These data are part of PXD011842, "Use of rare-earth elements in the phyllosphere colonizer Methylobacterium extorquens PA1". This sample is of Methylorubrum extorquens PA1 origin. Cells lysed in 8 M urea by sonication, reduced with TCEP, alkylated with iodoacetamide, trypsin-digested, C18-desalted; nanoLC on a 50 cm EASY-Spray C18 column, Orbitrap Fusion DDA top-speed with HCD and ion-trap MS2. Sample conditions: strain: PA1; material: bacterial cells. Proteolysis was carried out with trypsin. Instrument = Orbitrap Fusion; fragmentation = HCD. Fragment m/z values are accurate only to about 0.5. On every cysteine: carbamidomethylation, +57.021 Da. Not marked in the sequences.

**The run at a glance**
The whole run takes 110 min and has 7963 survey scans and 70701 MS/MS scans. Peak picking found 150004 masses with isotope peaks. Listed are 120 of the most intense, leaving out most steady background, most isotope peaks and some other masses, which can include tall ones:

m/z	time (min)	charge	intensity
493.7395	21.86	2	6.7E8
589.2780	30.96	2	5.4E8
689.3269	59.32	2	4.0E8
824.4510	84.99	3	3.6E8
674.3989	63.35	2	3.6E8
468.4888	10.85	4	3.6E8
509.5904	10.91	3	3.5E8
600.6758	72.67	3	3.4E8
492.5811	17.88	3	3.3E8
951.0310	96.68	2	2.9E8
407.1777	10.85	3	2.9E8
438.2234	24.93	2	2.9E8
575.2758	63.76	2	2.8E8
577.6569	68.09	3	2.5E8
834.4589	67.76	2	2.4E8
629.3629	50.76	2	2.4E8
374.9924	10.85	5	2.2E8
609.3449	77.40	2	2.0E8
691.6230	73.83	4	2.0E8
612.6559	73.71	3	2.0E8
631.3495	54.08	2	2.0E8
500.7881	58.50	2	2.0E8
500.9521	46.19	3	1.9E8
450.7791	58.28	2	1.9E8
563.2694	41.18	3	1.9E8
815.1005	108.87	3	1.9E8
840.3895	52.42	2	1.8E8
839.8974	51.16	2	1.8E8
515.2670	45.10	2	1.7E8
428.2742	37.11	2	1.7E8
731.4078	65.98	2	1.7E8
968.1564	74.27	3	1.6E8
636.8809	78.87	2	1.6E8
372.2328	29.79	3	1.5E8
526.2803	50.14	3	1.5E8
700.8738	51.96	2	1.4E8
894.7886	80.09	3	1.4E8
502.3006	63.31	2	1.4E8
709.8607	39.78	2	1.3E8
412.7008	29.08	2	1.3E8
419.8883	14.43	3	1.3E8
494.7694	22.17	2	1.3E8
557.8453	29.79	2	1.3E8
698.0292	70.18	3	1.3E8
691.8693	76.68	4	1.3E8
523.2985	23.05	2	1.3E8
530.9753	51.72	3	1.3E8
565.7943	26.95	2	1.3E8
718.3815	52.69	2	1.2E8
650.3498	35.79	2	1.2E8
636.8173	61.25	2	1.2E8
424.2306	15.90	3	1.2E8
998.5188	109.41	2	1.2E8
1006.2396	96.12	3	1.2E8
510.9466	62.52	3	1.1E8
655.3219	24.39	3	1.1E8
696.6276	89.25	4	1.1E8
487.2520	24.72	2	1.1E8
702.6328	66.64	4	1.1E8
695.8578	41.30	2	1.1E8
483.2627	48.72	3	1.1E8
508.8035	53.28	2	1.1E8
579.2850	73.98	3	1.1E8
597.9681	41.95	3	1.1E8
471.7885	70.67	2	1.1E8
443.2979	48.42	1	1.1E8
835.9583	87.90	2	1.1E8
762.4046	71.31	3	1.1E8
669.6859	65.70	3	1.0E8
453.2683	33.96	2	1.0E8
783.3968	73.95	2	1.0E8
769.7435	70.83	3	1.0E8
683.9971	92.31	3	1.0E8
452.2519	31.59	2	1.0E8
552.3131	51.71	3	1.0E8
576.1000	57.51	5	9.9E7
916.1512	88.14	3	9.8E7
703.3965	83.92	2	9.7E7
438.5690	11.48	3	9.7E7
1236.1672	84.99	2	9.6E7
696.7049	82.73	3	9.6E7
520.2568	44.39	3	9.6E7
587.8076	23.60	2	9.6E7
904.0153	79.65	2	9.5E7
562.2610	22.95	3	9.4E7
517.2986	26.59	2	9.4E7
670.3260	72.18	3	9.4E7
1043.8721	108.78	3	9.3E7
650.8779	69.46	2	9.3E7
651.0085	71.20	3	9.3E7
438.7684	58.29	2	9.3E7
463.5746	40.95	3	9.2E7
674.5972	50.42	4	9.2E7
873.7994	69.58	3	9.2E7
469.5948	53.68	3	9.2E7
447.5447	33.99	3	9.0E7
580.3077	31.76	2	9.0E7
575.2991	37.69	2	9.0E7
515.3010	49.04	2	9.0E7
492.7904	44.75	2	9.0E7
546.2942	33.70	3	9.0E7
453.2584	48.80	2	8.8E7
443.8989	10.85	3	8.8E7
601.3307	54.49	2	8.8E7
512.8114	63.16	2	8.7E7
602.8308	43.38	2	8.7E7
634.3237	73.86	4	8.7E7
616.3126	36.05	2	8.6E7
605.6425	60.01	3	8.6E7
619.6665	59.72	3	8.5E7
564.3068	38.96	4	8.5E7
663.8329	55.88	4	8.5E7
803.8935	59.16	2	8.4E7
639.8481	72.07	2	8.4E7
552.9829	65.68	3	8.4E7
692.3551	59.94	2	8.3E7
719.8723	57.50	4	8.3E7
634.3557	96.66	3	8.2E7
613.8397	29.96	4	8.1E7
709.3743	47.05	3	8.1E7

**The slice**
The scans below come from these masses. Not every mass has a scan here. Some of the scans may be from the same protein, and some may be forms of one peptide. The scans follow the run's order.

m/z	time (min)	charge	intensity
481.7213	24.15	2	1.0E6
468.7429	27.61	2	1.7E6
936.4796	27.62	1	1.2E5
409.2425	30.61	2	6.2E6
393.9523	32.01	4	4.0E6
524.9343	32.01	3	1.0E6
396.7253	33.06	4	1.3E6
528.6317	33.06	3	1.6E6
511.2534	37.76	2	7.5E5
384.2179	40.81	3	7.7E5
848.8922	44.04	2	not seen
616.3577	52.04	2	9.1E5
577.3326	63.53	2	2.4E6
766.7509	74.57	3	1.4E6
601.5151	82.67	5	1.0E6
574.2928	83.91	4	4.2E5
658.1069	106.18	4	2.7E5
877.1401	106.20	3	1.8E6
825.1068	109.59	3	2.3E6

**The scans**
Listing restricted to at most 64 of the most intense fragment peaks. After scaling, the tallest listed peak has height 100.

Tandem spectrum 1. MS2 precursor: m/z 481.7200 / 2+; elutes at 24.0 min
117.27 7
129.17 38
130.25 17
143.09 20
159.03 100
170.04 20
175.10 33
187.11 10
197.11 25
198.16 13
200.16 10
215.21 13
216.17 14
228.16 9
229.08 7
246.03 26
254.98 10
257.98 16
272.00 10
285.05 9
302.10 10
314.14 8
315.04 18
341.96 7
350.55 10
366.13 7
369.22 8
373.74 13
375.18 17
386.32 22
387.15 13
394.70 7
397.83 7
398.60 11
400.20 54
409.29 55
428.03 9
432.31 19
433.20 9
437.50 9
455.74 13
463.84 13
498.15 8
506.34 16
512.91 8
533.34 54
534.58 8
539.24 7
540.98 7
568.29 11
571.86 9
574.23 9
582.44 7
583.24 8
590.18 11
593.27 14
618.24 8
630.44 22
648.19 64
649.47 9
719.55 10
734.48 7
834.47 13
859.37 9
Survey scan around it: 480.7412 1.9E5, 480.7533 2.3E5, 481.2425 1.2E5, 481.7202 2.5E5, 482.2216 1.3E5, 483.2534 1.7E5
Marked peaks: [(159.03, "immonium W"), (648.19, "y6"), (533.34, "y5"), (129.17, "b2"), (175.10, "y1"), (246.03, "y2"), (432.31, "y4"), (315.04, "b3"), (375.18, "y3"), (834.47, "y7"), (228.16, "y2-H2O")]
Peptide: GAWDTGEAR, confident, 99%

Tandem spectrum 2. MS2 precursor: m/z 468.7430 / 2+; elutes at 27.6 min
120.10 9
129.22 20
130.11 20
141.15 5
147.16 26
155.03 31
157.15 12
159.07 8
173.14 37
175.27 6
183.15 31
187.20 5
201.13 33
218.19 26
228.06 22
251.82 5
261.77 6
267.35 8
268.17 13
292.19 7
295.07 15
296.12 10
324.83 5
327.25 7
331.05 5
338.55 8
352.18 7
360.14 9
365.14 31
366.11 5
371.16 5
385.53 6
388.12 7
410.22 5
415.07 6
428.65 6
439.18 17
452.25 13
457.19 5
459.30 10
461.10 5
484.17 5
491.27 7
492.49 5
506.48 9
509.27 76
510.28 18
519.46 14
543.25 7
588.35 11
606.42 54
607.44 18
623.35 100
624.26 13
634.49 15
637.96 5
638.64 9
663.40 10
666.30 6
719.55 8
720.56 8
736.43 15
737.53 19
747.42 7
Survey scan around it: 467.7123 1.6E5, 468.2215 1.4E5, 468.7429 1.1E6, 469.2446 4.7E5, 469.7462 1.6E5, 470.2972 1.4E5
Marked peaks: [(623.35, "y6"), (509.27, "y5"), (173.14, "a2"), (201.13, "b2"), (365.14, "y3"), (183.15, "b2-H2O"), (218.19, "y2"), (147.16, "y1"), (129.22, "y1-H2O"), (510.28, "y5 isotope"), (736.43, "y7"), (624.26, "y6 isotope"), (452.25, "y4"), (120.10, "immonium F"), (491.27, "y5-H2O"), (410.22, "b4-H2O"), (366.11, "y3 isotope")]
Peptide: EALNGSFAK, confident, 99%

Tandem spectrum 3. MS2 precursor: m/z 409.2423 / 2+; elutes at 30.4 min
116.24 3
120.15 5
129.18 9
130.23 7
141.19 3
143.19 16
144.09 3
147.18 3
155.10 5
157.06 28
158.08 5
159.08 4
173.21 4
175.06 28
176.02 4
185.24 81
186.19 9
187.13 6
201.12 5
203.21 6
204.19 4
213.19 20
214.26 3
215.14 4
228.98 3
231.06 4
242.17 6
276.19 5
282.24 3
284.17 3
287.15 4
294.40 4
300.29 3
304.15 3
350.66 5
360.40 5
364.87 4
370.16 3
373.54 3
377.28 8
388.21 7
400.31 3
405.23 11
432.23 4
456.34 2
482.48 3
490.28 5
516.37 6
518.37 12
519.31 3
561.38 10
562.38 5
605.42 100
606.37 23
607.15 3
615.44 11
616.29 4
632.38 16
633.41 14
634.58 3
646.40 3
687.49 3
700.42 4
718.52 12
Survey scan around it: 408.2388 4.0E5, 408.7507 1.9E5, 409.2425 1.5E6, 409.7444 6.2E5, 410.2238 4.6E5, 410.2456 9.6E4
Marked peaks: [(605.42, "y5"), (185.24, "a2"), (175.06, "y1"), (157.06, "y1-H2O"), (606.37, "y5 isotope"), (213.19, "b2"), (518.37, "y4"), (718.52, "y6"), (405.23, "y3"), (615.44, "a6"), (388.21, "y3-NH3"), (700.42, "y6-H2O"), (287.15, "y2-NH3"), (304.15, "y2"), (300.29, "b3"), (519.31, "y4 isotope"), (282.24, "b3-H2O")]
Peptide: VLSITER, confident, 99%

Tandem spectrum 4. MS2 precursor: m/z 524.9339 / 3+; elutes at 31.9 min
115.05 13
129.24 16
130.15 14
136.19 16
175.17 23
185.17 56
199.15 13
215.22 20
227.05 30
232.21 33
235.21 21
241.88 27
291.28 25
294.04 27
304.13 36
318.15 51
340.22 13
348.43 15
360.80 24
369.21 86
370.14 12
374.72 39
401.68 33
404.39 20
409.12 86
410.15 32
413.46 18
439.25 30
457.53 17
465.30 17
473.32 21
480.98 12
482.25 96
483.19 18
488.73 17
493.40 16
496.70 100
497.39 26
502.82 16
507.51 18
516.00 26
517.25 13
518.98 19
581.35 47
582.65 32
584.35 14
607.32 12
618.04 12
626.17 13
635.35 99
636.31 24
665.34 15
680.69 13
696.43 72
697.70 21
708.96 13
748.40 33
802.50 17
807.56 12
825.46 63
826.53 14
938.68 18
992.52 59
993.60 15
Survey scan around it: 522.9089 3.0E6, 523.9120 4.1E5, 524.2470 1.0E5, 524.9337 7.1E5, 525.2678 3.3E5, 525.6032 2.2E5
Marked peaks: [(496.70, "b8^2"), (635.35, "b5"), (482.25, "y4"), (369.21, "y3"), (409.12, "b3"), (696.43, "y6"), (825.46, "y7"), (992.52, "b8"), (185.17, "y3^2"), (318.15, "b5^2"), (581.35, "y5"), (374.72, "b6^2"), (232.21, "y2"), (748.40, "b6"), (410.15, "b3 isotope"), (582.65, "y10^2"), (439.25, "b7^2"), (241.88, "y4^2"), (291.28, "y5^2"), (636.31, "b5 isotope"), (175.17, "y1"), (404.39, "y7-H2O^2"), (518.98, "p-H2O^3"), (483.19, "y4 isotope"), (413.46, "y7^2"), (938.68, "y8"), (465.30, "y4-NH3"), (993.60, "b8 isotope"), (826.53, "y7 isotope"), (708.96, "y12^2"), (370.14, "y3 isotope"), (607.32, "a5")]
Peptide: RHDPELEDVLHGR, confident, 99%

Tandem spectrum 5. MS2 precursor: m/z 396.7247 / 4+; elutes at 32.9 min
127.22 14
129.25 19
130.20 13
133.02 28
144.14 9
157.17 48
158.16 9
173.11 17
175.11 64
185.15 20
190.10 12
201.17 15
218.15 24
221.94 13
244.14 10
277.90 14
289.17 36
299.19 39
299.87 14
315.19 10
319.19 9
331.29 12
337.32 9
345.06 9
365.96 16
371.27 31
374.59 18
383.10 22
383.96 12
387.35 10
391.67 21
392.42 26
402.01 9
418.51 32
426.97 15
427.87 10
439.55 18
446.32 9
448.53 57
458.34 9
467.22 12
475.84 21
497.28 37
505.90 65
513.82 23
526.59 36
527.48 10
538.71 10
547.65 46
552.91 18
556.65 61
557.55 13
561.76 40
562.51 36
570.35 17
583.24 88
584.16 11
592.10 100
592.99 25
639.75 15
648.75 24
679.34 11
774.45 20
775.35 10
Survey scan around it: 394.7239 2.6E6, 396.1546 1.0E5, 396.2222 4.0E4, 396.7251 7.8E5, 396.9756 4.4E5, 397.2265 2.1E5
Marked peaks: [(592.10, "y10^2"), (505.90, "y8^2"), (175.11, "y1"), (556.65, "y9^2"), (448.53, "y7^2"), (157.17, "y1-H2O"), (289.17, "b3"), (133.02, "a1"), (648.75, "y11^2"), (218.15, "b2"), (190.10, "a2"), (331.29, "y2"), (402.01, "b8^2 or b4")]
Peptide: CGALATDIVRPVRR, confident, 99%

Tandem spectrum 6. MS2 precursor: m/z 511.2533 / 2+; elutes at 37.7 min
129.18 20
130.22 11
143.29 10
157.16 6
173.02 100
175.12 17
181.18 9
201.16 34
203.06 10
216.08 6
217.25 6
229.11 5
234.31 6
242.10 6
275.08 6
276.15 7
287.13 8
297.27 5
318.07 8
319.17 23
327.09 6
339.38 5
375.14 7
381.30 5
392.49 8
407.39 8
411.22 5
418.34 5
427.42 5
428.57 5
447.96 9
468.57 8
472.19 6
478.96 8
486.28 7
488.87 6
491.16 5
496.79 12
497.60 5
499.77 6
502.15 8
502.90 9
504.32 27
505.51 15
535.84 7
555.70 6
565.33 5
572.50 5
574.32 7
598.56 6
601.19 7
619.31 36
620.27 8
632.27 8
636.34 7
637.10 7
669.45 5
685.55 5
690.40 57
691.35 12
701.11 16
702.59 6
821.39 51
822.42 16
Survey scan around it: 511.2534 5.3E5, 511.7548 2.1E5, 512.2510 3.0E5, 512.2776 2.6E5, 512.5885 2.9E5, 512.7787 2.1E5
Marked peaks: [(173.02, "a2"), (690.40, "y6"), (821.39, "y7"), (619.31, "y5"), (201.16, "b2"), (504.32, "y4"), (175.12, "y1"), (822.42, "y7 isotope"), (691.35, "y6 isotope"), (502.15, "p-H2O^2"), (620.27, "y5 isotope"), (486.28, "y4-H2O"), (157.16, "y1-H2O"), (411.22, "y7^2")]
Peptide: SLMADESIR, confident, 98%

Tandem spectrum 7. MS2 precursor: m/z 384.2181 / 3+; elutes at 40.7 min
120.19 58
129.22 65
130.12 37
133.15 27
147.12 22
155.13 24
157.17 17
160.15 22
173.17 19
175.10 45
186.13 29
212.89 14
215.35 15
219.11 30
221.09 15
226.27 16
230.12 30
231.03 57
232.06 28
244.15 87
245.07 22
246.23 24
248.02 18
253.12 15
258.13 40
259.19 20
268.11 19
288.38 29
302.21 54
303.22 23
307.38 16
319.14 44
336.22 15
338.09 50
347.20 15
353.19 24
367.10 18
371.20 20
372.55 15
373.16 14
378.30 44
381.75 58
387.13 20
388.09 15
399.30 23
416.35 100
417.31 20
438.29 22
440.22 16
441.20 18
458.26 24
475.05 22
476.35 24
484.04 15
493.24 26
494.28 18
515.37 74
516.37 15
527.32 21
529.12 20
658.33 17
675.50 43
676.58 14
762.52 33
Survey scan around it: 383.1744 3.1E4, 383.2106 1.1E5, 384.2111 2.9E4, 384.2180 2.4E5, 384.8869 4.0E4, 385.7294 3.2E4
Marked peaks: [(416.35, "y3"), (515.37, "y4"), (129.22, "y1-H2O"), (120.19, "immonium F"), (381.75, "y6^2"), (338.09, "y5^2"), (378.30, "p-H2O^3"), (319.14, "b5^2"), (675.50, "y5"), (258.13, "y4^2 or b2-H2O"), (762.52, "y6"), (476.35, "b4"), (399.30, "y3-NH3"), (147.12, "y1"), (438.29, "y7^2"), (417.31, "y3 isotope"), (516.37, "y4 isotope"), (676.58, "y5 isotope")]
Peptide: QFLSCVLRK, confident, 99%

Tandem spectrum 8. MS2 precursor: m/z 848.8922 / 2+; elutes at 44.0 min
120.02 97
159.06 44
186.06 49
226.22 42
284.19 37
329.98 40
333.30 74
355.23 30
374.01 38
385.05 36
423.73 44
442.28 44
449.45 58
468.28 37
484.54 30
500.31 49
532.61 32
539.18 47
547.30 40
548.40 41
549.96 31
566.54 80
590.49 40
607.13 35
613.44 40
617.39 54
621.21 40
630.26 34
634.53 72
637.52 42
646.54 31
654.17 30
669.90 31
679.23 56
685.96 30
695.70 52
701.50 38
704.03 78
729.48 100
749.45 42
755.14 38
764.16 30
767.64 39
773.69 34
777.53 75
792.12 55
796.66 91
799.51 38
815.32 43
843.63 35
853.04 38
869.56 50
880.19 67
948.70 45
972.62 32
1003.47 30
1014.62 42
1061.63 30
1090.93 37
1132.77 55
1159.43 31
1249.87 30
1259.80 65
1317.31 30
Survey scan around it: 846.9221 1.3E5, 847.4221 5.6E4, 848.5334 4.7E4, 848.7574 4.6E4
Marked peaks: nothing assigned
Peptide: no peptide assigned

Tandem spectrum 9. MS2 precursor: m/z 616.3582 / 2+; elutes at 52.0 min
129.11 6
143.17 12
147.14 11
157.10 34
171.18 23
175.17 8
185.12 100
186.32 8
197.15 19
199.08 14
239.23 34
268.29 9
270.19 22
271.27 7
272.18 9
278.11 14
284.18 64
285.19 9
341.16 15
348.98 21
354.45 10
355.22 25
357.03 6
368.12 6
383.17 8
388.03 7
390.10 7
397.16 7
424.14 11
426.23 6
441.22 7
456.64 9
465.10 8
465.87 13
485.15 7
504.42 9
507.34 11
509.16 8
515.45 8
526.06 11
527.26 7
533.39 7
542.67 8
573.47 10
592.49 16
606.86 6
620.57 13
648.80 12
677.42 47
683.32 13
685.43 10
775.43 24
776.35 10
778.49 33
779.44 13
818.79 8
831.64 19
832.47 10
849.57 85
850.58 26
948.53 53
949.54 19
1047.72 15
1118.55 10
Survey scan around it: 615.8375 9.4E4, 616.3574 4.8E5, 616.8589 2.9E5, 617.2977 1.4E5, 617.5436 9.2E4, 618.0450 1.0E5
Marked peaks: [(185.12, "b2"), (849.57, "y9"), (284.18, "b3"), (948.53, "y10"), (677.42, "y7"), (157.10, "a2"), (778.49, "y8"), (850.58, "y9 isotope"), (355.22, "a4"), (949.54, "y10 isotope"), (1047.72, "y11"), (278.11, "y2"), (779.44, "y8 isotope"), (147.14, "y1"), (1118.55, "y12"), (383.17, "b4"), (515.45, "y11-H2O^2"), (426.23, "a5"), (129.11, "y1-H2O")]
Peptide: IAVVATGGTIAMK, confident, 99%

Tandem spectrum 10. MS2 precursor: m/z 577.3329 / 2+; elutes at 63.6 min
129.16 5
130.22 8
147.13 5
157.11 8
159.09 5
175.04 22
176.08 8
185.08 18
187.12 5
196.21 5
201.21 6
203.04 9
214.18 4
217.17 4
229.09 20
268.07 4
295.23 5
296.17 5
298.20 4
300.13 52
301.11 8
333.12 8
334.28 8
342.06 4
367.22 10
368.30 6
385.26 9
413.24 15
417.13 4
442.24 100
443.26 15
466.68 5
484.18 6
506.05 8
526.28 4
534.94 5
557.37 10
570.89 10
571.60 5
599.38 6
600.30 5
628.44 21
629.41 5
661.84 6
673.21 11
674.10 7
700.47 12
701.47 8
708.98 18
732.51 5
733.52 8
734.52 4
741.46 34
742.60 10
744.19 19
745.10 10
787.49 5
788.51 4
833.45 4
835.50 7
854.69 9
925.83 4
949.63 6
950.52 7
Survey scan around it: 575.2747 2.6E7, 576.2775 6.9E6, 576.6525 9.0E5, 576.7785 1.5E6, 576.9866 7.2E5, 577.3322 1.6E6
Marked peaks: [(442.24, "y4"), (300.13, "b3"), (741.46, "y7"), (175.04, "y1"), (628.44, "y6"), (229.09, "b2"), (413.24, "b4"), (443.26, "y4 isotope"), (557.37, "y5"), (742.60, "y7 isotope"), (854.69, "y8"), (385.26, "a4"), (157.11, "y1-H2O"), (201.21, "a2"), (629.41, "y6 isotope"), (526.28, "b5")]
Peptide: LDALLADPGIR, confident, 99%

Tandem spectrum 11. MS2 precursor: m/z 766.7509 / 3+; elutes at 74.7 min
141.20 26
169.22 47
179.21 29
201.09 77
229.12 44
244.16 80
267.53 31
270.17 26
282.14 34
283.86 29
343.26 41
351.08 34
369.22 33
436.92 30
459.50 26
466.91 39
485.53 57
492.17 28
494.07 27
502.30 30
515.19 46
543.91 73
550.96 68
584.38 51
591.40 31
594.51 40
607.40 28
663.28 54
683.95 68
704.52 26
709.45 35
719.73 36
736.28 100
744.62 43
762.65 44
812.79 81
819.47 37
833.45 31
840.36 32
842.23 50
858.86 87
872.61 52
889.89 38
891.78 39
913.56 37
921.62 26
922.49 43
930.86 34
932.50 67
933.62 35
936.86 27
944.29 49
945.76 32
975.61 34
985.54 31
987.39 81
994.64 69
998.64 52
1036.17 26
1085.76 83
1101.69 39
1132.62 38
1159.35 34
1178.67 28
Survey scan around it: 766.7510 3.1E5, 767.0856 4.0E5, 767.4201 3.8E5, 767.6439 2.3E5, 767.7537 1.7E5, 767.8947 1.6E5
Marked peaks: [(736.28, "b7"), (1085.76, "y11"), (987.39, "y20^2"), (244.16, "y2"), (201.09, "a2"), (683.95, "y14^2"), (550.96, "b11^2"), (932.50, "b9"), (485.53, "y5"), (998.64, "y10"), (584.38, "y6"), (229.12, "b2"), (343.26, "y3"), (466.91, "b9^2"), (933.62, "b9 isotope"), (833.45, "b8"), (607.40, "b12^2"), (936.86, "y19^2")]
Peptide: LDPTTHAPVPALSGEDLVAAVPK, confident, 99%

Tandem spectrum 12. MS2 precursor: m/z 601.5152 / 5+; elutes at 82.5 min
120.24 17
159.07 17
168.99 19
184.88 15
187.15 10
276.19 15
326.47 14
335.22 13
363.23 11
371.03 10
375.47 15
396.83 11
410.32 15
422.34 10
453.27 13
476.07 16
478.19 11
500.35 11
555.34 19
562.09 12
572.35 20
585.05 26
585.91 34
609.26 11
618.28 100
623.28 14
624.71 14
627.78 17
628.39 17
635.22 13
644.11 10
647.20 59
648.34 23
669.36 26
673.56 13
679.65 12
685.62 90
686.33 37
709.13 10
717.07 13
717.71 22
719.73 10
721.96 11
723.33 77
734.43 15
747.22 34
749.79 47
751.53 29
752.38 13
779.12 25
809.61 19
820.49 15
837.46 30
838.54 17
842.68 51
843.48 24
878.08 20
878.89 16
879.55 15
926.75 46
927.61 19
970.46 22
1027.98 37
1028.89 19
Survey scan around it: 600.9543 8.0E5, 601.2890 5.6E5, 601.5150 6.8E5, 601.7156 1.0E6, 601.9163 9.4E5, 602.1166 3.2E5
Marked peaks: [(618.28, "y15^3"), (685.62, "y17^3 or y11^2"), (723.33, "y18^3"), (647.20, "y16^3"), (842.68, "y7 or y13^2"), (749.79, "y12^2"), (926.75, "y15^2"), (1027.98, "y17^2"), (585.91, "y14^3"), (747.22, "y19^3"), (837.46, "b8"), (669.36, "b6"), (970.46, "y16^2"), (878.08, "y14^2"), (572.35, "b5"), (555.34, "b5-NH3"), (159.07, "immonium W"), (838.54, "b8 isotope"), (476.07, "b9^2"), (820.49, "b8-NH3"), (335.22, "b6^2")]
Peptide: NGDREPPALDSPAWKDWLLTELARPR, confident, 99%

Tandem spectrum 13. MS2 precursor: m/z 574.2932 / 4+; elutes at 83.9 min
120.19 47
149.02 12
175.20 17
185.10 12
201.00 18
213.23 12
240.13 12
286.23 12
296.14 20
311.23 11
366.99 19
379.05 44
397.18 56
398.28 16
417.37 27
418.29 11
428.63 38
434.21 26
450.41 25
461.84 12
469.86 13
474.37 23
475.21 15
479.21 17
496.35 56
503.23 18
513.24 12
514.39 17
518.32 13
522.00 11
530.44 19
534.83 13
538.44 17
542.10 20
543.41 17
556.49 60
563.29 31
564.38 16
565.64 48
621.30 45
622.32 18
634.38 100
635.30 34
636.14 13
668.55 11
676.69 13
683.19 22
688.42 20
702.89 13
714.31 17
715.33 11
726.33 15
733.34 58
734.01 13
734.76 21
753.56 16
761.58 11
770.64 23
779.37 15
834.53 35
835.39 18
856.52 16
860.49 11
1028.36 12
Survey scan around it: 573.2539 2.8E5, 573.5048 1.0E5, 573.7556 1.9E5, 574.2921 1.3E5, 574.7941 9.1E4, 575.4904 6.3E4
Marked peaks: nothing assigned
Peptide: not identified

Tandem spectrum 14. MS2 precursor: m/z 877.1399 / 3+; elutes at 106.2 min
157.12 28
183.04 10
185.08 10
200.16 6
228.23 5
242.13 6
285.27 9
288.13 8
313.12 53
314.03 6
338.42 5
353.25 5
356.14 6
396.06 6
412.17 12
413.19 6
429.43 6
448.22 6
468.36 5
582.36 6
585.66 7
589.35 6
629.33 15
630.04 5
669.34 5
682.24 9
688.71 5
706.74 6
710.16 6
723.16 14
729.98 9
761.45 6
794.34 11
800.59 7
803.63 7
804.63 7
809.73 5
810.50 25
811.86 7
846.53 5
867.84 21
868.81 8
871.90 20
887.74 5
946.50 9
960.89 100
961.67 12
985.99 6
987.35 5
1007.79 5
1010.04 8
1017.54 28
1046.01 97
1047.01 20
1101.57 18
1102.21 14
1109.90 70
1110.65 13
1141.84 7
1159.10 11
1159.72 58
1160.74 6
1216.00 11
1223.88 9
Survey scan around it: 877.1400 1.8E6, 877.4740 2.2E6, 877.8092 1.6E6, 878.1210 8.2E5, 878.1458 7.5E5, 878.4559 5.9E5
Marked peaks: [(960.89, "y16^2"), (1046.01, "y18^2"), (1109.90, "y19^2"), (313.12, "b3"), (157.12, "a2 or y1-H2O"), (1017.54, "y17^2"), (867.84, "y15^2"), (412.17, "b4"), (794.34, "y14^2"), (1159.10, "y20^2"), (185.08, "b2"), (729.98, "y13^2"), (846.53, "y7")]
Peptide: ALQVQGIWFQLVSIAEQNAAMRR, confident, 99%

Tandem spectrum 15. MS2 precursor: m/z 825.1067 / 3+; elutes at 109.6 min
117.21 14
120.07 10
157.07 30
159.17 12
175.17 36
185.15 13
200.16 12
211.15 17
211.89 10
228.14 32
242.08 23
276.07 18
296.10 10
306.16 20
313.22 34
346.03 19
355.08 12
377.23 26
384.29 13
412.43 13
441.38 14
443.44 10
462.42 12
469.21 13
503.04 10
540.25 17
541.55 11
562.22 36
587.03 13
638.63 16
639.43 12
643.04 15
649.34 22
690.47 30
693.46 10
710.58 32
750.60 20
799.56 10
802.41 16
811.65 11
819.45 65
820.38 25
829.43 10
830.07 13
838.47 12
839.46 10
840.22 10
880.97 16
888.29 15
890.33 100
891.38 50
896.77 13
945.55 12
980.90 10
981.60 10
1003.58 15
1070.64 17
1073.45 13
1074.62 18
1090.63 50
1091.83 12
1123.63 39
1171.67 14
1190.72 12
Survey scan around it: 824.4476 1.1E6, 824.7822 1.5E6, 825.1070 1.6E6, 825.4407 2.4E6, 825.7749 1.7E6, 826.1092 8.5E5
Compared with scan 14, the neutral mass is about 156.10 Da lighter. The peaks in common include scan 14's b2, b3 and b4. Moved by the same mass: scan 14's y7 to 690.47 (y6 here).
Marked peaks: [(890.33, "y8"), (819.45, "y7"), (891.38, "y8 isotope"), (1090.63, "y10"), (175.17, "y1"), (562.22, "y5"), (313.22, "b3"), (710.58, "b7"), (690.47, "y6"), (377.23, "y3"), (820.38, "y7 isotope"), (306.16, "y2"), (540.25, "b5"), (802.41, "y7-NH3"), (643.04, "b11^2 or y12-H2O^2"), (1003.58, "y9"), (1171.67, "b10"), (185.15, "b2"), (1073.45, "y10-NH3"), (412.43, "b4"), (384.29, "a4"), (159.17, "immonium W"), (1091.83, "y10 isotope"), (120.07, "immonium F"), (296.10, "b3-NH3"), (693.46, "b7-NH3")]
Peptide: ALQVQGIWFQLVSIAEQNAAMR, confident, 99%

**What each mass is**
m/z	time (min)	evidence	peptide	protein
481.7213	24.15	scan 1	GAWDTGEAR	Corrinoid adenosyltransferase (A0A1S1P5D2)
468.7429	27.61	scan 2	EALNGSFAK	ppc
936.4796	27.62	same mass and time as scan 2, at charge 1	EALNGSFAK	ppc
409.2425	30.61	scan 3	VLSITER	ppc
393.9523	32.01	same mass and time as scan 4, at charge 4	RHDPELEDVLHGR	ppc
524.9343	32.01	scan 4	RHDPELEDVLHGR	ppc
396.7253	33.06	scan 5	CGALATDIVRPVRR	ppc
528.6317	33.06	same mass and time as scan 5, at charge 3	CGALATDIVRPVRR	ppc
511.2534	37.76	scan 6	SLMADESIR	Corrinoid adenosyltransferase (A0A1S1P5D2)
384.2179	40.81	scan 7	QFLSCVLRK	ppc
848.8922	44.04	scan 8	unknown	-
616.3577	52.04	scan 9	IAVVATGGTIAMK	Putative periplasmic L-asparaginase (AnsB) (A0A2N9AK28)
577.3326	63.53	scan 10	LDALLADPGIR	Putative periplasmic L-asparaginase (AnsB) (A0A2N9AK28)
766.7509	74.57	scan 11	LDPTTHAPVPALSGEDLVAAVPK	Putative periplasmic L-asparaginase (AnsB) (A0A2N9AK28)
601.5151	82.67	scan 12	NGDREPPALDSPAWKDWLLTELARPR	ppc
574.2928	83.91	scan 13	unknown	-
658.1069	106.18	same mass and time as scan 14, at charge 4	ALQVQGIWFQLVSIAEQNAAMRR	ppc
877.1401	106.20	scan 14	ALQVQGIWFQLVSIAEQNAAMRR	ppc
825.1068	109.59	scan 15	ALQVQGIWFQLVSIAEQNAAMR	ppc

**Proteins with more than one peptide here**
- Scans 1 and 6: 2 peptides of Corrinoid adenosyltransferase (BK022_09405, A0A1S1P5D2, Methylorubrum extorquens). These scans cover residues 69-77 and 118-126 of its 200 residues.
- Scans 2, 3, 4, 5, 7, 12, 14 and 15: 8 peptides of Phosphoenolpyruvate carboxylase (ppc, A0A1S1P929, Methylorubrum extorquens). These scans cover residues 44-56, 70-92, 103-111, 293-299, 335-343, 383-396 and 429-454 of its 922 residues.
- Scans 9, 10 and 11: 3 peptides of Putative periplasmic L-asparaginase (AnsB) (TK0001_1102, A0A2N9AK28, Methylorubrum extorquens). These scans cover residues 31-66 and 98-108 of its 355 residues.